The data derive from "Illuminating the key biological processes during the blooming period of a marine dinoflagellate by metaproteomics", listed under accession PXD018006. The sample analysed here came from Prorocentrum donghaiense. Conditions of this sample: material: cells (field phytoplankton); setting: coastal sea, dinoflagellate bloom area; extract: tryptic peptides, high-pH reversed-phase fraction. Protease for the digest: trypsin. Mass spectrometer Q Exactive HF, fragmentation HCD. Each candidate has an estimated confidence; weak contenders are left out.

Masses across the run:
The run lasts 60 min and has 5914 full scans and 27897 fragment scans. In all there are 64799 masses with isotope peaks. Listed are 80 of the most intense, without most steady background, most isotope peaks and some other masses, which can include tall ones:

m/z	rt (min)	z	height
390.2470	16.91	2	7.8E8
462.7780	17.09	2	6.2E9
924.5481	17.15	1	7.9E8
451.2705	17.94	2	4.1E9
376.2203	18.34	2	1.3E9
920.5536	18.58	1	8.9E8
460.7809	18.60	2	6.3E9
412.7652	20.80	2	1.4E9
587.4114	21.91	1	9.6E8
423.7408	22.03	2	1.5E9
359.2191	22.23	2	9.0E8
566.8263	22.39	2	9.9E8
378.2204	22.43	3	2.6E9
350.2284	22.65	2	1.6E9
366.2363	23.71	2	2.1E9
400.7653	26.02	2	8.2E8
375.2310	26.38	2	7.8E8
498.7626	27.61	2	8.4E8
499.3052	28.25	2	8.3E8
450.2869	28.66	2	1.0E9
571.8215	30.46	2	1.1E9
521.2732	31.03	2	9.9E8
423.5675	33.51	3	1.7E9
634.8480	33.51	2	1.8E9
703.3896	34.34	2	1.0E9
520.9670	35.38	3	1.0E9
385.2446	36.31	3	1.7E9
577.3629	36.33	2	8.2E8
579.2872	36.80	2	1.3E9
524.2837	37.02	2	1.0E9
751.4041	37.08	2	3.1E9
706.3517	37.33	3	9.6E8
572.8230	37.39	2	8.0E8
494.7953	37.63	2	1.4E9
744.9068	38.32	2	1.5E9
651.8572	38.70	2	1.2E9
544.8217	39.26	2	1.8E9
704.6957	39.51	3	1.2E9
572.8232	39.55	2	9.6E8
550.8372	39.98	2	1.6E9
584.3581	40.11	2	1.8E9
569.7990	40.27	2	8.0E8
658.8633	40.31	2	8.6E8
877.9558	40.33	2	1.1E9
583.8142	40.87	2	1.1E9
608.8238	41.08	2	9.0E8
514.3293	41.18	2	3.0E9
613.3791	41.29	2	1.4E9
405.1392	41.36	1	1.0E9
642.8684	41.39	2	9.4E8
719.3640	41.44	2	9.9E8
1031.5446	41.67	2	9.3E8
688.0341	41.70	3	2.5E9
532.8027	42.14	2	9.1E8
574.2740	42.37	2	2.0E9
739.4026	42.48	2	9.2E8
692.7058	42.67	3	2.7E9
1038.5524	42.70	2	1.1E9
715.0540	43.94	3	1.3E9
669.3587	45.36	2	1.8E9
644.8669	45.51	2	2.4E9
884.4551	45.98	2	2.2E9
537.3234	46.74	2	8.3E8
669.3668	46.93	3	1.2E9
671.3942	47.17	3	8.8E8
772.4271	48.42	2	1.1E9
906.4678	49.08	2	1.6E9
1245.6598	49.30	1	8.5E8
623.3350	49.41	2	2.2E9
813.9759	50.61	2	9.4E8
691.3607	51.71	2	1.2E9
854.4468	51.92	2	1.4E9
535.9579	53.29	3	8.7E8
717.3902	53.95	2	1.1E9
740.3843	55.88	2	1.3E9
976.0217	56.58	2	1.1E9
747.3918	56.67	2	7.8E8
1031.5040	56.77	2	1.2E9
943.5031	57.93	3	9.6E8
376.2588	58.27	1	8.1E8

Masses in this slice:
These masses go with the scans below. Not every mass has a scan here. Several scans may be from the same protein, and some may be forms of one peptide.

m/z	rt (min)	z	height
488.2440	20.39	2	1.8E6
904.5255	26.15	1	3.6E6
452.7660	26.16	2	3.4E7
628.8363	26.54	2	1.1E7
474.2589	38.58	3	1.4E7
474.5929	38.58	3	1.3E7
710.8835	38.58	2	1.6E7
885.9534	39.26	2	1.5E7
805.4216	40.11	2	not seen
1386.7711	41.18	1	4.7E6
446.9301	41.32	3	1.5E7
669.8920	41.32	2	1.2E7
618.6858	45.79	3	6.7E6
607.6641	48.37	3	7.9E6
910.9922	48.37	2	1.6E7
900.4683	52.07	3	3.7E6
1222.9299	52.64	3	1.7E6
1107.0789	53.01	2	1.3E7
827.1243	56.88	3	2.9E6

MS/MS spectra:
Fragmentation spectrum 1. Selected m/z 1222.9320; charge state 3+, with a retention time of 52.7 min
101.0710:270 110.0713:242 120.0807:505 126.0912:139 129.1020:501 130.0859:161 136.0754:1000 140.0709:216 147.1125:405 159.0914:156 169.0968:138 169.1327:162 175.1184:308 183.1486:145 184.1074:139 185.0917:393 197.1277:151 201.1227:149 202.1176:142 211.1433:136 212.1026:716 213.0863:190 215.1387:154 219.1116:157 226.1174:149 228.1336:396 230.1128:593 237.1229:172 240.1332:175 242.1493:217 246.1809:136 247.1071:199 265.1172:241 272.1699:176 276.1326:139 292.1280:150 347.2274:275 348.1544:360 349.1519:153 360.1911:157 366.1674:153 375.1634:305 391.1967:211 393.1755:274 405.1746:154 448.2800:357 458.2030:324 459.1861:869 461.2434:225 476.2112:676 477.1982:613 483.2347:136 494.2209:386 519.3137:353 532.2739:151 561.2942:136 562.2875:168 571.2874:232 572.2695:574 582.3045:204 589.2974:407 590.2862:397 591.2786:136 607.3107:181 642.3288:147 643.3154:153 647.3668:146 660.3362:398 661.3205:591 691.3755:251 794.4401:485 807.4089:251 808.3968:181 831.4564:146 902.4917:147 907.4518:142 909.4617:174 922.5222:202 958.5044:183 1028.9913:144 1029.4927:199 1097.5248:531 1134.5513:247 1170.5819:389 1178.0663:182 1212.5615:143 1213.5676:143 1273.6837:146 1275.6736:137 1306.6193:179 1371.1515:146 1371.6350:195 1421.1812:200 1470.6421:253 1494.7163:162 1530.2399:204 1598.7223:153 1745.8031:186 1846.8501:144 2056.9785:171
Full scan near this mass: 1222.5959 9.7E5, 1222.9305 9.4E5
Fragment matches: 147.1125 is y(1) +K, 246.1809 is y(2) +V, 347.2274 is y(3) +T, 448.2800 is y(4) +T, 519.3137 is y(5) +A, 647.3668 is y(6) +Q, 794.4401 is y(7) +F, 909.4617 is y(8) +D, 1097.5248 is y(10) +GM, 1212.5615 is y(11) +D, 1470.6421 is y(13) +EE, 1598.7223 is y(14) +K, 1745.8031 is y(15) +F, 1846.8501 is y(16) +T, 2056.9785 is y(18) +PI, 1028.9913 is y(18)^2, 1134.5513 is y(20)^2 +PN, 1178.0663 is y(21)^2 +S, 1306.6193 is y(24)^2 +GSL, 1371.1515 is y(25)^2 +E, 230.1128 is b(2) +QT, 393.1755 is b(3) +Y, 494.2209 is b(4) +T, 607.3107 is b(5) +I, 129.1020 is y(1)-H2O, 130.0859 is y(1)-NH3, 212.1026 is b(2)-H2O, 213.0863 is b(2)-NH3, 375.1634 is b(3)-H2O, 476.2112 is b(4)-H2O, 477.1982 is b(4)-NH3, 589.2974 is b(5)-H2O, 590.2862 is b(5)-NH3, 660.3362 is b(6)-H2O, 661.3205 is b(6)-NH3, 807.4089 is b(7)-H2O, 808.3968 is b(7)-NH3, 907.4518 is b(8)-NH3, 101.0710 is a(1), 202.1176 is a(2), 183.1486 is internal PI-CO, 185.0917 is internal SP, 197.1277 is internal TI-H2O, 201.1227 is internal SL, 211.1433 is internal PI, 215.1387 is internal TI, 219.1116 is internal AF, 237.1229 is internal TY-CO, 247.1071 is internal TY-H2O, 265.1172 is internal TY, 276.1326 is internal FQ, 348.1544 is internal TYT-H2O, 366.1674 is internal TYT, 120.0807 is immonium F, 136.0754 is immonium Y, 1029.4927 is y(18)^2 iso1, 1213.5676 is y(11) iso1
Match: QTYTIAFVEGSLSPNPITFKEEDGMDFQATTVK selected as M+2
Confidence: 50%
Runners-up: QTYTIAFVEGSLSPNPLTFKEEDGMDFQATTVK selected as M+2 (prob. 50%)
Source protein: Uncharacterized protein (PCOR1329_LOCUS5913, A0ABN9PTQ1, Prorocentrum cordatum)

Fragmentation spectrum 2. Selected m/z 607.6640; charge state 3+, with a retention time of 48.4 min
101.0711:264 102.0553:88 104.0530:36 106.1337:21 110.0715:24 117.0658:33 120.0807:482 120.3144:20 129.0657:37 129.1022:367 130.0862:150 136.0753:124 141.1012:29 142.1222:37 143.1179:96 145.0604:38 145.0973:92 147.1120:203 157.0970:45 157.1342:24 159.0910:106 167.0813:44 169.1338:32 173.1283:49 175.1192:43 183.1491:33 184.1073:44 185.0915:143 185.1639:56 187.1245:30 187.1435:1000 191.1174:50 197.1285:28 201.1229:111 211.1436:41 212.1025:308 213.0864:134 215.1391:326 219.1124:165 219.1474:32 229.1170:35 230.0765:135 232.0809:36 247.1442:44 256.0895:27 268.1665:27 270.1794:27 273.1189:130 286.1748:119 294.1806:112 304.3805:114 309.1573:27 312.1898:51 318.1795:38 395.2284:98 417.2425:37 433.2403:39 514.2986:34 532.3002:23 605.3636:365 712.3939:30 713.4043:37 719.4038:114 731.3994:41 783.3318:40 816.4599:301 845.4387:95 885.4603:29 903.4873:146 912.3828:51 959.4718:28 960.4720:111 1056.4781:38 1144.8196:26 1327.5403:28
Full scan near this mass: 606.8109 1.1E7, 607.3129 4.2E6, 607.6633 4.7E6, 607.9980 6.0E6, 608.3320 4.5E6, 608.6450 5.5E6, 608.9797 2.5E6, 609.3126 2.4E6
Fragment matches: 147.1120 is y(1) +K, 294.1806 is y(2) +F, 395.2284 is y(3) +T, 605.3636 is y(5) +PI, 719.4038 is y(6) +N, 816.4599 is y(7) +P, 903.4873 is y(8) +S, 215.1391 is b(2) +TI, 286.1748 is b(3) +A, 433.2403 is b(4) +F, 129.1022 is y(1)-H2O, 130.0862 is y(1)-NH3, 197.1285 is b(2)-H2O, 268.1665 is b(3)-H2O, 514.2986 is b(5)-H2O, 187.1435 is a(2), 117.0658 is internal GS-CO, 145.0604 is internal GS, 157.0970 is internal SP-CO, 167.0813 is internal SP-H2O, 173.1283 is internal SL-CO, 183.1491 is internal PI-CO, 184.1073 is internal PN-CO, 185.0915 is internal SP, 191.1174 is internal AF-CO, 201.1229 is internal SL, 211.1436 is internal PI, 212.1025 is internal PN, 219.1124 is internal AF, 219.1474 is internal FV-CO, 229.1170 is internal VE, 247.1442 is internal FV, 309.1573 is internal PNP, 312.1898 is internal PIT, 318.1795 is internal AFV, 102.0553 is immonium E, 120.0807 is immonium F
Match: TIAFVEGSLSPNPITFK
Confidence: 50%
Runners-up: TIAFVEGSLSPNPLTFK (prob. 50%)
Source protein: Uncharacterized protein (PCOR1329_LOCUS5913, A0ABN9PTQ1, Prorocentrum cordatum)

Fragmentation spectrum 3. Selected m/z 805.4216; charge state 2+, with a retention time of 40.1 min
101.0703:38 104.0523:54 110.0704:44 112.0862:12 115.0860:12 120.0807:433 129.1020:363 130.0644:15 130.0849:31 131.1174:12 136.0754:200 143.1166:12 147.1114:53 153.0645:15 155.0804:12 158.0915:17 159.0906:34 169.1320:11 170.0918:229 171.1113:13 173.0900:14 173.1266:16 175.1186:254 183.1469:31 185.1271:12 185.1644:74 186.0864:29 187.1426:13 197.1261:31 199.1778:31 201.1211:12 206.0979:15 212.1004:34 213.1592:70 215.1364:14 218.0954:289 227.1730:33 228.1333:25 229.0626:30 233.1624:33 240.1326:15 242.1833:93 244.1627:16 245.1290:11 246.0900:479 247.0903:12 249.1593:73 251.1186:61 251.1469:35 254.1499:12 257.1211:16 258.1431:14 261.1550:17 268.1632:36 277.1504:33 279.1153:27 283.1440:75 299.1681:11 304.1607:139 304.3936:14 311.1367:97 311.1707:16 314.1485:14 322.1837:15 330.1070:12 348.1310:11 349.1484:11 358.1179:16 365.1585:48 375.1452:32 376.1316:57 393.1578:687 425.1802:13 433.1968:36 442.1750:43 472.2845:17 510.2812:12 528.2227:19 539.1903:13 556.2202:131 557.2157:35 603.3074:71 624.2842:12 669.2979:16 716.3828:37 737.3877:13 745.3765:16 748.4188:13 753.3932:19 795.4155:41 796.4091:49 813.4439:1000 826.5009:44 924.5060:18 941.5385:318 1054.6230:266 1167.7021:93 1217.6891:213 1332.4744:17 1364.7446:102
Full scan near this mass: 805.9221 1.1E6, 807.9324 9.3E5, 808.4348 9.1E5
Fragment matches: 175.1186 is y(1) +R, 304.1607 is y(2) +E, 603.3074 is y(5) +GIE, 813.4439 is y(7) +PI, 941.5385 is y(8) +K, 1054.6230 is y(9) +L, 1217.6891 is y(10) +Y, 1364.7446 is y(11) +F, 246.0900 is b(2) +NM, 393.1578 is b(3) +F, 556.2202 is b(4) +Y, 669.2979 is b(5) +L, 158.0915 is y(1)-NH3, 924.5060 is y(8)-NH3, 229.0626 is b(2)-NH3, 375.1452 is b(3)-H2O, 376.1316 is b(3)-NH3, 539.1903 is b(4)-NH3, 218.0954 is a(2), 528.2227 is a(4), 796.4091 is parent-H2O^2, 143.1166 is internal IG-CO, 171.1113 is internal IG, 242.1833 is internal LK, 251.1186 is internal MF-CO, 268.1632 is internal PIG, 279.1153 is internal MF, 283.1440 is internal FY-CO, 311.1367 is internal FY, 442.1750 is internal MFY, 104.0523 is immonium M, 112.0862 is immonium R-NH3, 120.0807 is immonium F, 136.0754 is immonium Y
Match: NMFYLKPIGIEER
Confidence: 99%
Source protein: Uncharacterized protein (PCOR1329_LOCUS38872, A0ABN9THB6, Prorocentrum cordatum)

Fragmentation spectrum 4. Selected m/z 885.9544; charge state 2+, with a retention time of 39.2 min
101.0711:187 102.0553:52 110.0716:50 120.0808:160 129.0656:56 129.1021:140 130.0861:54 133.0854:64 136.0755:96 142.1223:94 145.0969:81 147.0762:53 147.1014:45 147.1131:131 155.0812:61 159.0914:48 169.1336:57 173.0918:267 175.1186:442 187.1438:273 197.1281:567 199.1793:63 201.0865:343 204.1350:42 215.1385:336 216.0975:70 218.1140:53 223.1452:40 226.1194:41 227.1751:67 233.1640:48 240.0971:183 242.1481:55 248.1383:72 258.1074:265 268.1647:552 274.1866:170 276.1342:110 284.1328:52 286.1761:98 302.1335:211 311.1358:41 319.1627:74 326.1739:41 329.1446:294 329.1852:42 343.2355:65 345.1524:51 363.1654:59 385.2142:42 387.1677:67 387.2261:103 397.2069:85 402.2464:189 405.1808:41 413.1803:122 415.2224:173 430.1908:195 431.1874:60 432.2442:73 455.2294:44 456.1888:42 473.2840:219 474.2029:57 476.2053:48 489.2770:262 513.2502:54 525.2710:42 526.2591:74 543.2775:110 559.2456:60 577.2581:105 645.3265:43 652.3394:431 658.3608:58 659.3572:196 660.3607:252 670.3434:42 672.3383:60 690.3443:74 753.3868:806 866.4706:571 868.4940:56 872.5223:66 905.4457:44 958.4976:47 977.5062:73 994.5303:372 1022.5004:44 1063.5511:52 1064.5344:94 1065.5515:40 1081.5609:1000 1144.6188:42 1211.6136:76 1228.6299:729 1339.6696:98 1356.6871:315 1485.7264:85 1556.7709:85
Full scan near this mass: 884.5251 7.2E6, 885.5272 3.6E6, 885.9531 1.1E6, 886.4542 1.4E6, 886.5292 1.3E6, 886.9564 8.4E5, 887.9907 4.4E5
Fragment matches: 175.1186 is y(1) +R, 274.1866 is y(2) +V, 402.2464 is y(3) +Q, 489.2770 is y(4) +S, 652.3394 is y(5) +Y, 753.3868 is y(6) +T, 866.4706 is y(7) +L, 994.5303 is y(8) +Q, 1081.5609 is y(9) +S, 1228.6299 is y(10) +F, 1356.6871 is y(11) +Q, 1485.7264 is y(12) +E, 1556.7709 is y(13) +A, 215.1385 is b(2) +IT, 286.1761 is b(3) +A, 415.2224 is b(4) +E, 543.2775 is b(5) +Q, 690.3443 is b(6) +F, 385.2142 is y(3)-NH3, 977.5062 is y(8)-NH3, 1063.5511 is y(9)-H2O, 1064.5344 is y(9)-NH3, 1211.6136 is y(10)-NH3, 1339.6696 is y(11)-NH3, 197.1281 is b(2)-H2O, 268.1647 is b(3)-H2O, 397.2069 is b(4)-H2O, 525.2710 is b(5)-H2O, 672.3383 is b(6)-H2O, 187.1438 is a(2), 387.2261 is a(4), 145.0969 is internal TA-CO, 155.0812 is internal TA-H2O, 173.0918 is internal TA, 201.0865 is internal AE, 216.0975 is internal SQ, 240.0971 is internal EQ-H2O, 242.1481 is internal QL, 248.1383 is internal QF-CO, 258.1074 is internal EQ, 276.1342 is internal QF, 302.1335 is internal TAE, 311.1358 is internal AEQ-H2O, 329.1446 is internal AEQ, 345.1524 is internal QFS-H2O, 363.1654 is internal QFS, 430.1908 is internal TAEQ, 101.0711 is immonium Q, 102.0553 is immonium E, 120.0808 is immonium F, 136.0755 is immonium Y
Match: ITAEQFSQLTYSQVR
Confidence: 99%
Source protein: Uncharacterized protein (PCOR1329_LOCUS5913, A0ABN9PTQ1, Prorocentrum cordatum)

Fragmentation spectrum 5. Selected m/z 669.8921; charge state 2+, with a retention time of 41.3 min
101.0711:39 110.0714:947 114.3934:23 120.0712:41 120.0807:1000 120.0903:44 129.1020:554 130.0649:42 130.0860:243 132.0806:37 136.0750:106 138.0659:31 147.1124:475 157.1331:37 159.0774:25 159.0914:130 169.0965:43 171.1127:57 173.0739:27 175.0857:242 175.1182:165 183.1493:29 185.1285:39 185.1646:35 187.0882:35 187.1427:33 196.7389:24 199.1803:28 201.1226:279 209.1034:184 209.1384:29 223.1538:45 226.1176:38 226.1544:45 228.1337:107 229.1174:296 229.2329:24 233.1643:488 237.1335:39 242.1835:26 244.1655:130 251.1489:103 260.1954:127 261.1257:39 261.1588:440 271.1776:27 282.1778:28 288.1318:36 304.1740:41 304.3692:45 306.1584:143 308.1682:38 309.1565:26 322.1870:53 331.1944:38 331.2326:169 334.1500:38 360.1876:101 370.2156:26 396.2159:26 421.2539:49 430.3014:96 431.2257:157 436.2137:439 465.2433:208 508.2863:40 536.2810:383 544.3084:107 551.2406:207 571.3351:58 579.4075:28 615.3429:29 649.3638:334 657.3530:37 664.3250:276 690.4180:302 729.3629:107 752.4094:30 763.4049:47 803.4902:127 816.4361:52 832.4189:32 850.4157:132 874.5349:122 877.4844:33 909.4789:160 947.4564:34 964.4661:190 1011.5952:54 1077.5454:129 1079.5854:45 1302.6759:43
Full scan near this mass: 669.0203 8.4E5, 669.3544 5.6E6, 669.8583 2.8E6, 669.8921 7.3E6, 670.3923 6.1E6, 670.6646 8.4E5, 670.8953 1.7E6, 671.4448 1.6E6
Fragment matches: 147.1124 is y(1) +K, 260.1954 is y(2) +I, 331.2326 is y(3) +A, 430.3014 is y(4) +V, 690.4180 is y(6) +PY, 874.5349 is y(8) +AI, 1011.5952 is y(9) +H, 229.1174 is b(2) +DL, 465.2433 is b(4) +VH, 536.2810 is b(5) +A, 649.3638 is b(6) +I, 909.4789 is b(8) +PY, 1079.5854 is b(10) +VA, 129.1020 is y(1)-H2O, 130.0860 is y(1)-NH3, 242.1835 is y(2)-H2O, 201.1226 is a(2), 508.2863 is a(5), 282.1778 is internal AIP, 308.1682 is internal VHA, 322.1870 is internal HAI, 360.1876 is internal PYV, 421.2539 is internal LVHA, 431.2257 is internal PYVA, 544.3084 is internal PYVAI, 110.0714 is immonium H, 136.0750 is immonium Y
Match: DLVHAIPYVAIK
Confidence: 99%
Source protein: Aconitase/3-isopropylmalate dehydratase large subunit alpha/beta/alpha domain-containing protein (PCOR1329_LOCUS37197, A0ABN9TAE3, Prorocentrum cordatum)

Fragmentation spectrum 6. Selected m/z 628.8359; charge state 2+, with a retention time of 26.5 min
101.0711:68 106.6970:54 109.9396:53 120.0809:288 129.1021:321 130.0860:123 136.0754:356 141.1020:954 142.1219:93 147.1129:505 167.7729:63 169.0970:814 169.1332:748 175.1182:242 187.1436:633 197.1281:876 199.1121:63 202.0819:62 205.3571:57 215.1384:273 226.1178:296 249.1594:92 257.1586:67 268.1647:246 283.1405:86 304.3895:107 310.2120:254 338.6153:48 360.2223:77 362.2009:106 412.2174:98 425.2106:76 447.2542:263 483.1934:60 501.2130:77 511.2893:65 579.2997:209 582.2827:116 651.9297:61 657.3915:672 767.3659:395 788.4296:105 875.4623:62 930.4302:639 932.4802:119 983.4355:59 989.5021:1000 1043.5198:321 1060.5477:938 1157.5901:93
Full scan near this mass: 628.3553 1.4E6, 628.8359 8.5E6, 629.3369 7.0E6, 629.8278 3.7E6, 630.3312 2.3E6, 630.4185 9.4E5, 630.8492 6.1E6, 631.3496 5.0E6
Fragment matches: 147.1129 is y(1) +K, 360.2223 is y(3) +NV, 447.2542 is y(4) +S, 657.3915 is y(6) +PL, 788.4296 is y(7) +M, 875.4623 is y(8) +S, 932.4802 is y(9) +G, 989.5021 is y(10) +G, 1060.5477 is y(11) +A, 1157.5901 is y(12) +P, 579.2997 is y(12)^2, 197.1281 is b(2) +VP, 268.1647 is b(3) +A, 129.1021 is y(1)-H2O, 130.0860 is y(1)-NH3, 1043.5198 is y(11)-NH3, 169.1332 is a(2), 141.1020 is internal PA-CO, 169.0970 is internal PA, 202.0819 is internal SN, 226.1178 is internal PAG, 283.1405 is internal PAGG, 412.2174 is internal PLSN, 501.2130 is internal PAGGSM
Match: VPAGGSMPLSNVK
Confidence: 99%
Source protein: HTH OST-type domain-containing protein (PCOR1329_LOCUS47063, A0ABN9UD74, Prorocentrum cordatum)

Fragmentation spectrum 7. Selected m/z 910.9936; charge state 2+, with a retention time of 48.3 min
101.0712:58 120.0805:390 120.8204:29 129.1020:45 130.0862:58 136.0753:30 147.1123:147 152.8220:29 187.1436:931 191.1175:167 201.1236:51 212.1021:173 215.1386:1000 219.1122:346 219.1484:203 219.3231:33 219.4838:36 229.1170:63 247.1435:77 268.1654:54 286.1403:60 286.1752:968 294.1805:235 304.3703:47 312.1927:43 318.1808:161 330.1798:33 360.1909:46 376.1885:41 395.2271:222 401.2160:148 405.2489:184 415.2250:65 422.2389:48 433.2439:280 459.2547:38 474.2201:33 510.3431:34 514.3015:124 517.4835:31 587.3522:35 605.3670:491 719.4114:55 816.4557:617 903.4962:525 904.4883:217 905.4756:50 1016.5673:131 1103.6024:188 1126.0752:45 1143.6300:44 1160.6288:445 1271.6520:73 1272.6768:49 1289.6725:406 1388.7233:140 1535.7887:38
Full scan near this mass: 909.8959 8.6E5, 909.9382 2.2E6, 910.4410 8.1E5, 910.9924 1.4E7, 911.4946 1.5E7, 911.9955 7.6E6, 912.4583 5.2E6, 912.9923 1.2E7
Fragment matches: 147.1123 is y(1) +K, 294.1805 is y(2) +F, 395.2271 is y(3) +T, 605.3670 is y(5) +PI, 719.4114 is y(6) +N, 816.4557 is y(7) +P, 903.4962 is y(8) +S, 1016.5673 is y(9) +L, 1103.6024 is y(10) +S, 1160.6288 is y(11) +G, 1289.6725 is y(12) +E, 1388.7233 is y(13) +V, 1535.7887 is y(14) +F, 215.1386 is b(2) +TI, 286.1752 is b(3) +A, 433.2439 is b(4) +F, 129.1020 is y(1)-H2O, 130.0862 is y(1)-NH3, 587.3522 is y(5)-H2O, 1271.6520 is y(12)-H2O, 268.1654 is b(3)-H2O, 514.3015 is b(5)-H2O, 187.1436 is a(2), 405.2489 is a(4), 191.1175 is internal AF-CO, 201.1236 is internal SL, 212.1021 is internal PN, 219.1122 is internal AF, 219.1484 is internal FV-CO, 229.1170 is internal VE, 247.1435 is internal FV, 286.1403 is internal VEG, 312.1927 is internal PIT, 318.1808 is internal AFV, 376.1885 is internal FVE, 422.2389 is internal PNPI, 120.0805 is immonium F
Match: TIAFVEGSLSPNPITFK
Confidence: 50%
Runners-up: TIAFVEGSLSPNPLTFK (prob. 50%)
Source protein: Uncharacterized protein (PCOR1329_LOCUS5913, A0ABN9PTQ1, Prorocentrum cordatum)

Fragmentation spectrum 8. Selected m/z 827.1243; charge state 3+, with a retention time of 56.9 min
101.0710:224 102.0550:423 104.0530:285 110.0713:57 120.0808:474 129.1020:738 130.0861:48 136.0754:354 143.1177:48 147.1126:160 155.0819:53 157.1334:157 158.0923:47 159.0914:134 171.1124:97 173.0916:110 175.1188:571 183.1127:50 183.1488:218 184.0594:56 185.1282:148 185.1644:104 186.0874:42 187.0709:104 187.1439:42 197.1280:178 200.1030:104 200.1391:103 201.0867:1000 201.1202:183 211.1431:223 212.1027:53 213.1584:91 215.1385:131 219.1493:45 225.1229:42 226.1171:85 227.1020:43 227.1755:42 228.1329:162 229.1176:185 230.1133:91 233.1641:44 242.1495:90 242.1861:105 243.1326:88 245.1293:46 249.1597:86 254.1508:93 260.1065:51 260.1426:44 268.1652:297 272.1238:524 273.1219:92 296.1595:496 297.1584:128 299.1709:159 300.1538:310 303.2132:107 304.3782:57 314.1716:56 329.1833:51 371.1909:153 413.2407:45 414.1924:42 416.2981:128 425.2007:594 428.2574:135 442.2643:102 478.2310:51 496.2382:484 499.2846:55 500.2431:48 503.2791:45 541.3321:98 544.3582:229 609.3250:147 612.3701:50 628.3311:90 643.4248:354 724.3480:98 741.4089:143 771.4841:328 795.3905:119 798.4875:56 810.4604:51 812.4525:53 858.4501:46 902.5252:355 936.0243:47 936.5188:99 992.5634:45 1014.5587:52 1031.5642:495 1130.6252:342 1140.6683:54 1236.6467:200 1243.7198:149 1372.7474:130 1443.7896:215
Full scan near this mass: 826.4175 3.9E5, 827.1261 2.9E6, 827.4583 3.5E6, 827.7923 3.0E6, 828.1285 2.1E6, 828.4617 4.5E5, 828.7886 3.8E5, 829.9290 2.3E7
Fragment matches: 175.1188 is y(1) +R, 303.2132 is y(2) +K, 416.2981 is y(3) +L, 544.3582 is y(4) +Q, 643.4248 is y(5) +V, 771.4841 is y(6) +Q, 902.5252 is y(7) +M, 1031.5642 is y(8) +E, 1130.6252 is y(9) +V, 1243.7198 is y(10) +I, 1372.7474 is y(11) +E, 1443.7896 is y(12) +A, 936.0243 is y(16)^2, 992.5634 is y(17)^2 +I, 225.1229 is b(2) +[-17.0265]-QL, 296.1595 is b(3) +A, 425.2007 is b(4) +E, 496.2382 is b(5) +A, 609.3250 is b(6) +I, 724.3480 is b(7) +D, 795.3905 is b(8) +A, 1236.6467 is b(12), 158.0923 is y(1)-NH3, 200.1391 is y(3)-NH3^2, 478.2310 is b(5)-H2O, 197.1280 is a(2), 268.1652 is a(3), 157.1334 is internal LA-CO, 173.0916 is internal AE-CO, 185.1282 is internal LA, 185.1644 is internal IV-CO, 187.0709 is internal DA, 201.0867 is internal AE, 213.1584 is internal IV, 215.1385 is internal EI-CO, 228.1329 is internal QV, 229.1176 is internal ID, 242.1495 is internal QL, 242.1861 is internal LK, 243.1326 is internal EI, 260.1065 is internal MQ, 272.1238 is internal AEA, 300.1538 is internal AID, 314.1716 is internal LAE, 329.1833 is internal KAE, 371.1909 is internal AIDA, 413.2407 is internal IDAL, 442.2643 is internal LKAE, 101.0710 is immonium Q, 102.0550 is immonium E, 104.0530 is immonium M, 936.5188 is y(16)^2 iso1
Match: [-17.0265]-QLAEAIDALKAEIVEMQVQLKR
Confidence: 99%
Source protein: Uncharacterized protein (PCOR1329_LOCUS2602, A0ABN9PK03, Prorocentrum cordatum)

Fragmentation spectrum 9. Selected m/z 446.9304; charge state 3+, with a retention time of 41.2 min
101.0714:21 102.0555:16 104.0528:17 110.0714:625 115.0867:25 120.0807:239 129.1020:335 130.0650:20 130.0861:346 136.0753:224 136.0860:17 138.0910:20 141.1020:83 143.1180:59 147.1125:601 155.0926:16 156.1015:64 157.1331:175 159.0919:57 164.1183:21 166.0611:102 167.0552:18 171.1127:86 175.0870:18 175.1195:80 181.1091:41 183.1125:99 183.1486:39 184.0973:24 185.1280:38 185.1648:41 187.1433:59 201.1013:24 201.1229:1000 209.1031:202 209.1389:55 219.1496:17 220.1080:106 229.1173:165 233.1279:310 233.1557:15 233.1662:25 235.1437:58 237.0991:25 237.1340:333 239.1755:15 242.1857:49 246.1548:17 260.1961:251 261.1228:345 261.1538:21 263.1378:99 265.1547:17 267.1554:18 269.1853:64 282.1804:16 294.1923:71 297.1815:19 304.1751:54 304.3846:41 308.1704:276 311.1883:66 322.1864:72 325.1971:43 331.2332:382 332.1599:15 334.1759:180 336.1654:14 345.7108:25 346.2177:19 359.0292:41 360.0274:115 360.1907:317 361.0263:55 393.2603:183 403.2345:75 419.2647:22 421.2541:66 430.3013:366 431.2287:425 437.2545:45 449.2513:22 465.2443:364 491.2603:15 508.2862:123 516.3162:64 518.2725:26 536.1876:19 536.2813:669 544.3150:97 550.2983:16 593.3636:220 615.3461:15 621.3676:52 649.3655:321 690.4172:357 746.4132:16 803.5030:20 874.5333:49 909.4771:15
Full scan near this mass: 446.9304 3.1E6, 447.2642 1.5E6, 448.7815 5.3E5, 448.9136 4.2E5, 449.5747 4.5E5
Same neutral mass as scan 5, at another charge and at about the same time. Shared peaks include that scan's b(6), b(8), y(1), y(2), y(3), y(4), y(6) and y(8).
Fragment matches: 147.1125 is y(1) +K, 260.1961 is y(2) +I, 331.2332 is y(3) +A, 430.3013 is y(4) +V, 593.3636 is y(5) +Y, 690.4172 is y(6) +P, 345.7108 is y(6)^2, 803.5030 is y(7) +I, 874.5333 is y(8) +A, 229.1173 is b(2) +DL, 465.2443 is b(4) +VH, 233.1279 is b(4)^2, 536.2813 is b(5) +A, 649.3655 is b(6) +I, 746.4132 is b(7) +P, 909.4771 is b(8) +Y, 129.1020 is y(1)-H2O, 130.0861 is y(1)-NH3, 242.1857 is y(2)-H2O, 518.2725 is b(5)-H2O, 201.1229 is a(2), 508.2862 is a(5), 621.3676 is a(6), 143.1180 is internal VA-CO, 157.1331 is internal AI-CO, 171.1127 is internal VA, 181.1091 is internal HA-CO, 185.1280 is internal AI, 209.1031 is internal HA, 209.1389 is internal VH-CO, 235.1437 is internal YV-CO, 237.1340 is internal VH, 261.1228 is internal PY, 263.1378 is internal YV, 282.1804 is internal AIP, 308.1704 is internal VHA, 322.1864 is internal HAI, 334.1759 is internal YVA, 360.1907 is internal PYV, 421.2541 is internal LVHA, 431.2287 is internal PYVA, 544.3150 is internal PYVAI, 110.0714 is immonium H, 136.0753 is immonium Y
Match: DLVHAIPYVAIK
Confidence: 99%
Source protein: Aconitase/3-isopropylmalate dehydratase large subunit alpha/beta/alpha domain-containing protein (PCOR1329_LOCUS37197, A0ABN9TAE3, Prorocentrum cordatum)

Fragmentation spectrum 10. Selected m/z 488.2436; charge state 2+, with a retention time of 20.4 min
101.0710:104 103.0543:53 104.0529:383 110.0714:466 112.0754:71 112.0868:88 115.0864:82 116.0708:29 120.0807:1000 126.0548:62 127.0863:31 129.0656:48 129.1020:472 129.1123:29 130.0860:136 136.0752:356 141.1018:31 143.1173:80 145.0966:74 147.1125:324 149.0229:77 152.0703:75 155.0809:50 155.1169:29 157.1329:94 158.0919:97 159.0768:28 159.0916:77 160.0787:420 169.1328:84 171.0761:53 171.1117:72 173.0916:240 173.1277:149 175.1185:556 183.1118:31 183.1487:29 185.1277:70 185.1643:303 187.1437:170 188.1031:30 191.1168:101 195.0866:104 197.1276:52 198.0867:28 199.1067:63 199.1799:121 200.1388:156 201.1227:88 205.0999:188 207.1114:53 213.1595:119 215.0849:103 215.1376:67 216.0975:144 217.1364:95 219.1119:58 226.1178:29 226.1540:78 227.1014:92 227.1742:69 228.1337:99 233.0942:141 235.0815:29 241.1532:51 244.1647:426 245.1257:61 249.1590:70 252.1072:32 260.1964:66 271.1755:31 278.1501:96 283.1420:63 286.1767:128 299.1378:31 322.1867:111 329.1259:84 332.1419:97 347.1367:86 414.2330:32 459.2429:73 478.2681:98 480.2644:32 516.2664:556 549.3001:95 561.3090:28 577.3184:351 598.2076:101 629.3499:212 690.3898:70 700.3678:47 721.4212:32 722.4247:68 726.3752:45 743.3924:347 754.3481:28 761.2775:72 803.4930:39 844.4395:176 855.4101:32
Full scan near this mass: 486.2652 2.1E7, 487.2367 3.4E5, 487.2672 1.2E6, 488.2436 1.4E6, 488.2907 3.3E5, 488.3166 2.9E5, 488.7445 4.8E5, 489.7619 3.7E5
Fragment matches: 175.1185 is y(1) +R, 322.1867 is y(2) +F, 459.2429 is y(3) +H, 516.2664 is y(4) +G, 629.3499 is y(5) +I, 743.3924 is y(6) +N, 844.4395 is y(7) +T, 233.0942 is b(2) +MT, 347.1367 is b(3) +N, 158.0919 is y(1)-NH3, 215.0849 is b(2)-H2O, 329.1259 is b(3)-H2O, 205.0999 is a(2), 104.0529 is immonium M, 110.0714 is immonium H, 112.0868 is immonium R-NH3, 120.0807 is immonium F, 129.1123 is immonium R
Match: MTNIGHFR
Confidence: 99%
Source protein: Aconitase/3-isopropylmalate dehydratase large subunit alpha/beta/alpha domain-containing protein (PCOR1329_LOCUS37197, A0ABN9TAE3, Prorocentrum cordatum)

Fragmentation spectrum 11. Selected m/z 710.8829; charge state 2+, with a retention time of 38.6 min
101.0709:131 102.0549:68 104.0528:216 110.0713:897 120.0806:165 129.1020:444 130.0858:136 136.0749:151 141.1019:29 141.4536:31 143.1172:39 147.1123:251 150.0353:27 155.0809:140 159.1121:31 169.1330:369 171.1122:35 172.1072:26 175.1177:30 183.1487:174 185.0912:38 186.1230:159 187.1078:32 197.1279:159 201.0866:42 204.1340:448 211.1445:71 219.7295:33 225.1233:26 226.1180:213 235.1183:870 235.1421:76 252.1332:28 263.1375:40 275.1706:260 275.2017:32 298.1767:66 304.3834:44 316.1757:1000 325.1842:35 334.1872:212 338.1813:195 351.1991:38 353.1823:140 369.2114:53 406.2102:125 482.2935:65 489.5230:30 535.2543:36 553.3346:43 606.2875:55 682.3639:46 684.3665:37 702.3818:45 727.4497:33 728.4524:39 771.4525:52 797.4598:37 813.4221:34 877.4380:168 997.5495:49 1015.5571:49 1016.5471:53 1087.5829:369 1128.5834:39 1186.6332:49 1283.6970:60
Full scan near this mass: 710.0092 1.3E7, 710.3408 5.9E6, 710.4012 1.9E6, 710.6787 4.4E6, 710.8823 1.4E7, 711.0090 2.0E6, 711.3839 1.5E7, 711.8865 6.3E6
Fragment matches: 147.1123 is y(1) +K, 204.1340 is y(2) +G, 275.1706 is y(3) +A, 406.2102 is y(4) +M, 535.2543 is y(5) +E, 606.2875 is y(6) +A, 877.4380 is y(9) +SAL, 1087.5829 is y(11) +PL, 1186.6332 is y(12) +V, 1283.6970 is y(13) +P, 235.1183 is b(2) +HP, 334.1872 is b(3) +V, 702.3818 is b(7), 1015.5571 is b(10) +LAE, 129.1020 is y(1)-H2O, 130.0858 is y(1)-NH3, 186.1230 is y(2)-H2O, 187.1078 is y(2)-NH3, 316.1757 is b(3)-H2O, 797.4598 is b(8)-H2O, 997.5495 is b(10)-H2O, 1128.5834 is b(11)-H2O, 169.1330 is internal PV-CO, 183.1487 is internal PL-CO, 197.1279 is internal PV, 201.0866 is internal AE, 211.1445 is internal PL, 298.1767 is internal PLS, 369.2114 is internal PLSA, 482.2935 is internal PLSAL, 553.3346 is internal PLSALA, 102.0549 is immonium E, 104.0528 is immonium M, 110.0713 is immonium H
Match: HPVPLSALAEMAGK
Confidence: 98%
Source protein: Uncharacterized protein (PCOR1329_LOCUS69210, A0ABN9WSX1, Prorocentrum cordatum)

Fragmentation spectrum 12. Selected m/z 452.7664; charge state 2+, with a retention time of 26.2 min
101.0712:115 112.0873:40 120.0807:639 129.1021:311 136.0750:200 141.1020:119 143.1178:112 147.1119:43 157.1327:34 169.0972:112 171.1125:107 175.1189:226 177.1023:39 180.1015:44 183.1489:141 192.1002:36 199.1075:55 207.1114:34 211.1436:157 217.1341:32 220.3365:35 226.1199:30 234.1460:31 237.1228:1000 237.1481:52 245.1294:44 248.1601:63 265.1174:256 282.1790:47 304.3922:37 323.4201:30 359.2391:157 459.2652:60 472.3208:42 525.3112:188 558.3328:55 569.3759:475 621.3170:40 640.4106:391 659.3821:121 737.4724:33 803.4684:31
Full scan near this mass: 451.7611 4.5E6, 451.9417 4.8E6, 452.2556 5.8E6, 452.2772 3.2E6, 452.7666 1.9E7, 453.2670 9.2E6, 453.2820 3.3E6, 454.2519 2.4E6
Fragment matches: 175.1189 is y(1) +R, 359.2391 is y(3) +IA, 472.3208 is y(4) +I, 569.3759 is y(5) +P, 640.4106 is y(6) +A, 803.4684 is y(7) +Y, 265.1174 is b(2) +TY, 659.3821 is b(6), 237.1228 is a(2), 141.1020 is internal AP-CO, 169.0972 is internal AP, 183.1489 is internal PI-CO, 211.1436 is internal PI, 282.1790 is internal API, 112.0873 is immonium R-NH3, 136.0750 is immonium Y
Match: TYAPIIAR
Confidence: 99%
Source protein: phosphoribosylformylglycinamidine cyclo-ligase (PCOR1329_LOCUS30984, A0ABN9SMZ1, Prorocentrum cordatum)

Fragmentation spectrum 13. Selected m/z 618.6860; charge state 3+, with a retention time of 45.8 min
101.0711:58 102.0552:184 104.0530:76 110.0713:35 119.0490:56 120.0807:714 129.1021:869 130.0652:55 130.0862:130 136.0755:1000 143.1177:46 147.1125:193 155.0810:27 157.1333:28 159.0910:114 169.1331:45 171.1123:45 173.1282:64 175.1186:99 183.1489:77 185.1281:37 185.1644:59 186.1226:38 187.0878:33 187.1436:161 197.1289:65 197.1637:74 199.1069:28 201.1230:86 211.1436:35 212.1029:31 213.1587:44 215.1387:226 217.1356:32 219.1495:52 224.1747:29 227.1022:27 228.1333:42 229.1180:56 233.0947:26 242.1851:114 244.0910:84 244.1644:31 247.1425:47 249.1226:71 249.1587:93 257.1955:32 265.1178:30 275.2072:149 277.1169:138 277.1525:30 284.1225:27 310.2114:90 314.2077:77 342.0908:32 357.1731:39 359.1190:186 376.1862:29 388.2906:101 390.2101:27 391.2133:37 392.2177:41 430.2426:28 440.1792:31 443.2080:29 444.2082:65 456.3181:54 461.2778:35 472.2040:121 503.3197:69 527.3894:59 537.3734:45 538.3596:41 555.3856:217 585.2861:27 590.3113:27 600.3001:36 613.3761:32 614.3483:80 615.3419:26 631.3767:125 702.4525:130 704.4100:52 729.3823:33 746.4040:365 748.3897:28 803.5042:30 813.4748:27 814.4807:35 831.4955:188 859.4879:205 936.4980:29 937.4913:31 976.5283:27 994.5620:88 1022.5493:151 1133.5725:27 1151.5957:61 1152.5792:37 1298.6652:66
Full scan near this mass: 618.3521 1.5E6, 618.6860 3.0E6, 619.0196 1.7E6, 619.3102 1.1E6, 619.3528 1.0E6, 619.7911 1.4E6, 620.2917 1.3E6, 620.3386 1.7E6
Fragment matches: 147.1125 is y(1) +K, 275.2072 is y(2) +K, 388.2906 is y(3) +L, 503.3197 is y(4) +D, 631.3767 is y(5) +Q, 746.4040 is y(6) +D, 859.4879 is y(7) +L, 430.2426 is y(7)^2, 1022.5493 is y(8) +Y, 1151.5957 is y(9) +E, 1298.6652 is y(10) +F, 242.1851 is b(2) +KL, 456.3181 is b(4) +TL, 555.3856 is b(5) +V, 702.4525 is b(6) +F, 831.4955 is b(7) +E, 994.5620 is b(8) +Y, 129.1021 is y(1)-H2O, 130.0862 is y(1)-NH3, 257.1955 is y(2)-H2O, 614.3483 is y(5)-NH3, 729.3823 is y(6)-NH3, 1133.5725 is y(9)-H2O, 224.1747 is b(2)-H2O, 537.3734 is b(5)-H2O, 538.3596 is b(5)-NH3, 527.3894 is a(5), 803.5042 is a(7), 185.1644 is internal LV-CO, 187.1436 is internal LT-CO, 197.1289 is internal LT-H2O, 201.1230 is internal LD-CO, 213.1587 is internal LV, 215.1387 is internal LT, 219.1495 is internal VF-CO, 229.1180 is internal LD, 244.0910 is internal DQ, 247.1425 is internal VF, 249.1226 is internal FE-CO, 249.1587 is internal YL-CO, 277.1169 is internal FE, 277.1525 is internal YL, 314.2077 is internal TLV, 359.1190 is internal DQD, 376.1862 is internal VFE, 440.1792 is internal FEY, 461.2778 is internal TLVF, 472.2040 is internal LDQD, 101.0711 is immonium Q, 102.0552 is immonium E, 120.0807 is immonium F, 136.0755 is immonium Y
Match: KLTLVFEYLDQDLKK selected as M+1
Confidence: 99%
Source protein: Cyclin-dependent kinase 2 homolog (PCOR1329_LOCUS55208, A0ABN9V9I5, Prorocentrum cordatum)

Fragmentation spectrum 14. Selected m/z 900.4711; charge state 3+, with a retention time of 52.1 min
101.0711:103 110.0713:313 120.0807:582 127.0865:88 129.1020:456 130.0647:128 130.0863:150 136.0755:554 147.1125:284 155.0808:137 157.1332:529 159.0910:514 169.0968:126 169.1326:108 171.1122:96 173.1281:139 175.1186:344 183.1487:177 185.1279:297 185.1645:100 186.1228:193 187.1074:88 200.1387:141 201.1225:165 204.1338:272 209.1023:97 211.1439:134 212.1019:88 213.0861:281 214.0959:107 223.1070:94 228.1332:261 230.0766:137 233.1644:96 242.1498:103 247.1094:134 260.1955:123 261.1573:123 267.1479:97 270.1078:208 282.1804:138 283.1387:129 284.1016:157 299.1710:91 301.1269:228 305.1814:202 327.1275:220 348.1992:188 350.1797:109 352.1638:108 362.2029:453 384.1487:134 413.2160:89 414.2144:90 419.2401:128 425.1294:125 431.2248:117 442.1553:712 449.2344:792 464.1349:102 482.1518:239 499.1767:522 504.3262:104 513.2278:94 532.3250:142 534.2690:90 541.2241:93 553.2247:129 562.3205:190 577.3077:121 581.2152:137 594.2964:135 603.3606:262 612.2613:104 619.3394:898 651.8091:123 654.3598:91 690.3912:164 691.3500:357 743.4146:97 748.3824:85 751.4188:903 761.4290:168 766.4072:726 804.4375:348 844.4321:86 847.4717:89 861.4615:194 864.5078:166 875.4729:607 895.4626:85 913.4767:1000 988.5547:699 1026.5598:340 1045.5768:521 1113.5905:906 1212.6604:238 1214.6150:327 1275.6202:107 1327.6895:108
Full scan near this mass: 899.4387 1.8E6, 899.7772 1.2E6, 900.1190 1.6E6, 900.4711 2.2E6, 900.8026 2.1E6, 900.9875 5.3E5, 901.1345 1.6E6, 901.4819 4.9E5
Fragment matches: 147.1125 is y(1) +K, 204.1338 is y(2) +G, 305.1814 is y(3) +T, 362.2029 is y(4) +G, 449.2344 is y(5) +S, 562.3205 is y(6) +L, 619.3394 is y(7) +G, 766.4072 is y(8) +F, 913.4767 is y(9) +F, 1026.5598 is y(10) +I, 1113.5905 is y(11) +S, 1212.6604 is y(12) +V, 1327.6895 is y(13) +D, 185.1279 is b(2) +AL, 282.1804 is b(3) +P, 532.3250 is b(5) +LH, 603.3606 is b(6) +A, 690.3912 is b(7) +S, 761.4290 is b(8) +A, 875.4729 is b(9) +N, 988.5547 is b(10) +I, 1045.5768 is b(11) +G, 129.1020 is y(1)-H2O, 130.0863 is y(1)-NH3, 186.1228 is y(2)-H2O, 187.1074 is y(2)-NH3, 431.2248 is y(5)-H2O, 895.4626 is y(9)-H2O, 743.4146 is b(8)-H2O, 157.1332 is a(2), 504.3262 is a(5), 847.4717 is a(9), 171.1122 is internal IG, 173.1281 is internal SI-CO, 183.1487 is internal LP-CO, 200.1387 is internal NI-CO, 201.1225 is internal SI, 209.1023 is internal HA, 211.1439 is internal LP, 228.1332 is internal NI, 230.0766 is internal ND, 233.1644 is internal IF-CO, 261.1573 is internal IF, 299.1710 is internal ANI, 348.1992 is internal PLH, 352.1638 is internal FFG, 419.2401 is internal PLHA, 577.3077 is internal PLHASA, 110.0713 is immonium H, 120.0807 is immonium F
Match: ALPLHASANIGVNNDVSIFFGLSGTGK
Confidence: 85%
Runners-up: ALPLHASANIGPDNDVSIFFGLSGTGK selected as M+1 (prob. 5%)
Source protein: phosphoenolpyruvate carboxykinase (ATP) (PCOR1329_LOCUS44333, A0ABN9U277, Prorocentrum cordatum)

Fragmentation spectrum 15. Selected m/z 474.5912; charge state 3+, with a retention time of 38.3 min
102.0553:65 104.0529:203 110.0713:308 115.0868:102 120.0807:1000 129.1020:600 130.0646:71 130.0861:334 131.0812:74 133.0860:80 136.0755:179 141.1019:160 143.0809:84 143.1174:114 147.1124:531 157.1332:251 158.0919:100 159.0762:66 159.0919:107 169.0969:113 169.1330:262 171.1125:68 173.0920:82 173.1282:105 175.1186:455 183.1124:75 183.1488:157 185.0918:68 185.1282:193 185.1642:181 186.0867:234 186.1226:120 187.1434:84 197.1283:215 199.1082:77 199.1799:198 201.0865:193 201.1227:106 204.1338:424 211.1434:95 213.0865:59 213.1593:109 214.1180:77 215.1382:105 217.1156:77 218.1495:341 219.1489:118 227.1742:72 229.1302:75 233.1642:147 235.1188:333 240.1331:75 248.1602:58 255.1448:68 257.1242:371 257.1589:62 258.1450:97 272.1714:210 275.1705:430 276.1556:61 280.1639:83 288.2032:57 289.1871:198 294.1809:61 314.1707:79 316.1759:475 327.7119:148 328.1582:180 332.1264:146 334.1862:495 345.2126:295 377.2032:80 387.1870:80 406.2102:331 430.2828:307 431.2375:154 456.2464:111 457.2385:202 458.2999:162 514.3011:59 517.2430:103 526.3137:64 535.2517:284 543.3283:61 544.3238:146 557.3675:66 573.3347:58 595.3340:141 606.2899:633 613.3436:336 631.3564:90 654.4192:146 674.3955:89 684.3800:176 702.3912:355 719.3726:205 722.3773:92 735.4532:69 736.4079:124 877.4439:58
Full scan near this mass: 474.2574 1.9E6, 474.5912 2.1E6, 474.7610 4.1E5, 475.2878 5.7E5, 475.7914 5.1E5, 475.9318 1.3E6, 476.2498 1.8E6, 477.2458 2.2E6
Fragment matches: 147.1124 is y(1) +K, 204.1338 is y(2) +G, 275.1705 is y(3) +A, 406.2102 is y(4) +M, 535.2517 is y(5) +E, 606.2899 is y(6) +A, 719.3726 is y(7) +L, 877.4439 is y(9) +SA, 235.1188 is b(2) +HP, 334.1862 is b(3) +V, 431.2375 is b(4) +P, 544.3238 is b(5) +L, 631.3564 is b(6) +S, 702.3912 is b(7) +A, 129.1020 is y(1)-H2O, 130.0861 is y(1)-NH3, 186.1226 is y(2)-H2O, 257.1589 is y(3)-H2O, 258.1450 is y(3)-NH3, 517.2430 is y(5)-H2O, 526.3137 is b(5)-H2O, 613.3436 is b(6)-H2O, 684.3800 is b(7)-H2O, 674.3955 is a(7), 294.1809 is internal PVP, 314.1707 is internal LAE, 332.1264 is internal AEM, 102.0553 is immonium E, 104.0529 is immonium M, 110.0713 is immonium H
Match: HPVPLSALAEMAGK selected as M+1
Confidence: 99%
Source protein: Uncharacterized protein (PCOR1329_LOCUS69210, A0ABN9WSX1, Prorocentrum cordatum)

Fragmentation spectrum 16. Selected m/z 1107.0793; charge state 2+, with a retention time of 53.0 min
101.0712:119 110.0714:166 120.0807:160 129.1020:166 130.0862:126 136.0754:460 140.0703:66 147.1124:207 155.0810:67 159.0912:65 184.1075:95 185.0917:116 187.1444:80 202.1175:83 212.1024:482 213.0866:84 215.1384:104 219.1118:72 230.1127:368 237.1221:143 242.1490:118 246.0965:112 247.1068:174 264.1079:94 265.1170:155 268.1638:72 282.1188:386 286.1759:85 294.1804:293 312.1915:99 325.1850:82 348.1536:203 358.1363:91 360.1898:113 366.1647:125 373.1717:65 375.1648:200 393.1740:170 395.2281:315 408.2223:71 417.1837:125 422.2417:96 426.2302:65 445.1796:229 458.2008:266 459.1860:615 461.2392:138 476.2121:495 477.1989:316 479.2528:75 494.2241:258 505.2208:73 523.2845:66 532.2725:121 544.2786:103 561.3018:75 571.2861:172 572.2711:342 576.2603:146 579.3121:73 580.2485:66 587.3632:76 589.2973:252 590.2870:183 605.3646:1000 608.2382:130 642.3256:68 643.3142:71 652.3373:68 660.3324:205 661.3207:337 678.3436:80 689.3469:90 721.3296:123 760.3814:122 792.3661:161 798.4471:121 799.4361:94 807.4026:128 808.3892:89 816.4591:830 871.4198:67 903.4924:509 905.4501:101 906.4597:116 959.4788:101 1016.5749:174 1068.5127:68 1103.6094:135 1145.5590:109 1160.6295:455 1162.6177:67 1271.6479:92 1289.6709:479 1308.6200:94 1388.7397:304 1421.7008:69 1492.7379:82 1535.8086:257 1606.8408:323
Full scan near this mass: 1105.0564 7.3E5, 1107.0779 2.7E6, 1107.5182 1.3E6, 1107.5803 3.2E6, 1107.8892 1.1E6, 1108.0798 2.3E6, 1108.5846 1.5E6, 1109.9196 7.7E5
Fragment matches: 147.1124 is y(1) +K, 294.1804 is y(2) +F, 395.2281 is y(3) +T, 605.3646 is y(5) +PI, 816.4591 is y(7) +PN, 903.4924 is y(8) +S, 1016.5749 is y(9) +L, 1103.6094 is y(10) +S, 1160.6295 is y(11) +G, 1289.6709 is y(12) +E, 1388.7397 is y(13) +V, 1535.8086 is y(14) +F, 1606.8408 is y(15) +A, 230.1127 is b(2) +QT, 393.1740 is b(3) +Y, 494.2241 is b(4) +T, 678.3436 is b(6) +IA, 129.1020 is y(1)-H2O, 130.0862 is y(1)-NH3, 798.4471 is y(7)-H2O, 799.4361 is y(7)-NH3, 212.1024 is b(2)-H2O, 213.0866 is b(2)-NH3, 375.1648 is b(3)-H2O, 476.2121 is b(4)-H2O, 477.1989 is b(4)-NH3, 589.2973 is b(5)-H2O, 590.2870 is b(5)-NH3, 660.3324 is b(6)-H2O, 661.3207 is b(6)-NH3, 807.4026 is b(7)-H2O, 808.3892 is b(7)-NH3, 101.0712 is a(1), 202.1175 is a(2), 185.0917 is internal SP, 187.1444 is internal TI-CO, 215.1384 is internal TI, 219.1118 is internal AF, 237.1221 is internal TY-CO, 247.1068 is internal TY-H2O, 265.1170 is internal TY, 268.1638 is internal TIA-H2O, 286.1759 is internal TIA, 312.1915 is internal PIT, 325.1850 is internal NPI, 348.1536 is internal TYT-H2O, 366.1647 is internal TYT, 373.1717 is internal VEGS, 422.2417 is internal PNPI, 479.2528 is internal TYTI, 523.2845 is internal PNPIT, 120.0807 is immonium F, 136.0754 is immonium Y
Match: QTYTIAFVEGSLSPNPITFK
Confidence: 50%
Runners-up: QTYTIAFVEGSLSPNPLTFK (prob. 50%)
Source protein: Uncharacterized protein (PCOR1329_LOCUS5913, A0ABN9PTQ1, Prorocentrum cordatum)

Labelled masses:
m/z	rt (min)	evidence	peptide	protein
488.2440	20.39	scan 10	MTNIGHFR	Aconitase/3-isopropylmalate dehydratase large subunit alpha/beta/alpha domain-containing protein (A0ABN9TAE3)
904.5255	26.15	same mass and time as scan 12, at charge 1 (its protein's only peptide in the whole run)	TYAPIIAR	phosphoribosylformylglycinamidine cyclo-ligase (A0ABN9SMZ1) (rests on one peptide)
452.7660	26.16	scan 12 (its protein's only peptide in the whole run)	TYAPIIAR	phosphoribosylformylglycinamidine cyclo-ligase (A0ABN9SMZ1) (rests on one peptide)
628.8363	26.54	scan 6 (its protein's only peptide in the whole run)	VPAGGSMPLSNVK	HTH OST-type domain-containing protein (A0ABN9UD74) (rests on one peptide)
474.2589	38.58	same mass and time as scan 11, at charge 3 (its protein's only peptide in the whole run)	HPVPLSALAEMAGK	Uncharacterized protein (A0ABN9WSX1) (rests on one peptide)
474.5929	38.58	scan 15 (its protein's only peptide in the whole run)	HPVPLSALAEMAGK selected as M+1	Uncharacterized protein (A0ABN9WSX1) (rests on one peptide)
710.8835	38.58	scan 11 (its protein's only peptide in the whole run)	HPVPLSALAEMAGK	Uncharacterized protein (A0ABN9WSX1) (rests on one peptide)
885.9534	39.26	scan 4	ITAEQFSQLTYSQVR	Uncharacterized protein (A0ABN9PTQ1)
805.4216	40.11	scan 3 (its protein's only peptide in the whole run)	NMFYLKPIGIEER	Uncharacterized protein (A0ABN9THB6) (rests on one peptide)
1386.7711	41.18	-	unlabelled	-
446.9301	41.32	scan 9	DLVHAIPYVAIK	Aconitase/3-isopropylmalate dehydratase large subunit alpha/beta/alpha domain-containing protein (A0ABN9TAE3)
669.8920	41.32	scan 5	DLVHAIPYVAIK	Aconitase/3-isopropylmalate dehydratase large subunit alpha/beta/alpha domain-containing protein (A0ABN9TAE3)
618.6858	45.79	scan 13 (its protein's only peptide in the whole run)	KLTLVFEYLDQDLKK selected as M+1	Cyclin-dependent kinase 2 homolog (A0ABN9V9I5) (rests on one peptide)
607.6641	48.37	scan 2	TIAFVEGSLSPNPITFK (I or L uncertain)	Uncharacterized protein (A0ABN9PTQ1)
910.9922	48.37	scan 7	TIAFVEGSLSPNPITFK (I or L uncertain)	Uncharacterized protein (A0ABN9PTQ1)
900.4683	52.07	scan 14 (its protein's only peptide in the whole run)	ALPLHASANIGVNNDVSIFFGLSGTGK	phosphoenolpyruvate carboxykinase (ATP) (A0ABN9U277) (rests on one peptide)
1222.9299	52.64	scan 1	QTYTIAFVEGSLSPNPITFKEEDGMDFQATTVK selected as M+2 (I or L uncertain)	Uncharacterized protein (A0ABN9PTQ1)
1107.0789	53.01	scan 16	QTYTIAFVEGSLSPNPITFK (I or L uncertain)	Uncharacterized protein (A0ABN9PTQ1)
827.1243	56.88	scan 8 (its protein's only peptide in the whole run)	[-17.0265]-QLAEAIDALKAEIVEMQVQLKR	Uncharacterized protein (A0ABN9PK03) (rests on one peptide)

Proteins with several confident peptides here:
- Scans 1, 2, 4, 7 and 16: 4 peptides of Uncharacterized protein (PCOR1329_LOCUS5913, A0ABN9PTQ1, Prorocentrum cordatum). These scans cover residues 80-94 and 151-183 of its 642 residues.
- Scans 5, 9 and 10: 2 peptides of Aconitase/3-isopropylmalate dehydratase large subunit alpha/beta/alpha domain-containing protein (PCOR1329_LOCUS37197, A0ABN9TAE3, Prorocentrum cordatum). These scans cover residues 181-192 and 344-351 of its 502 residues.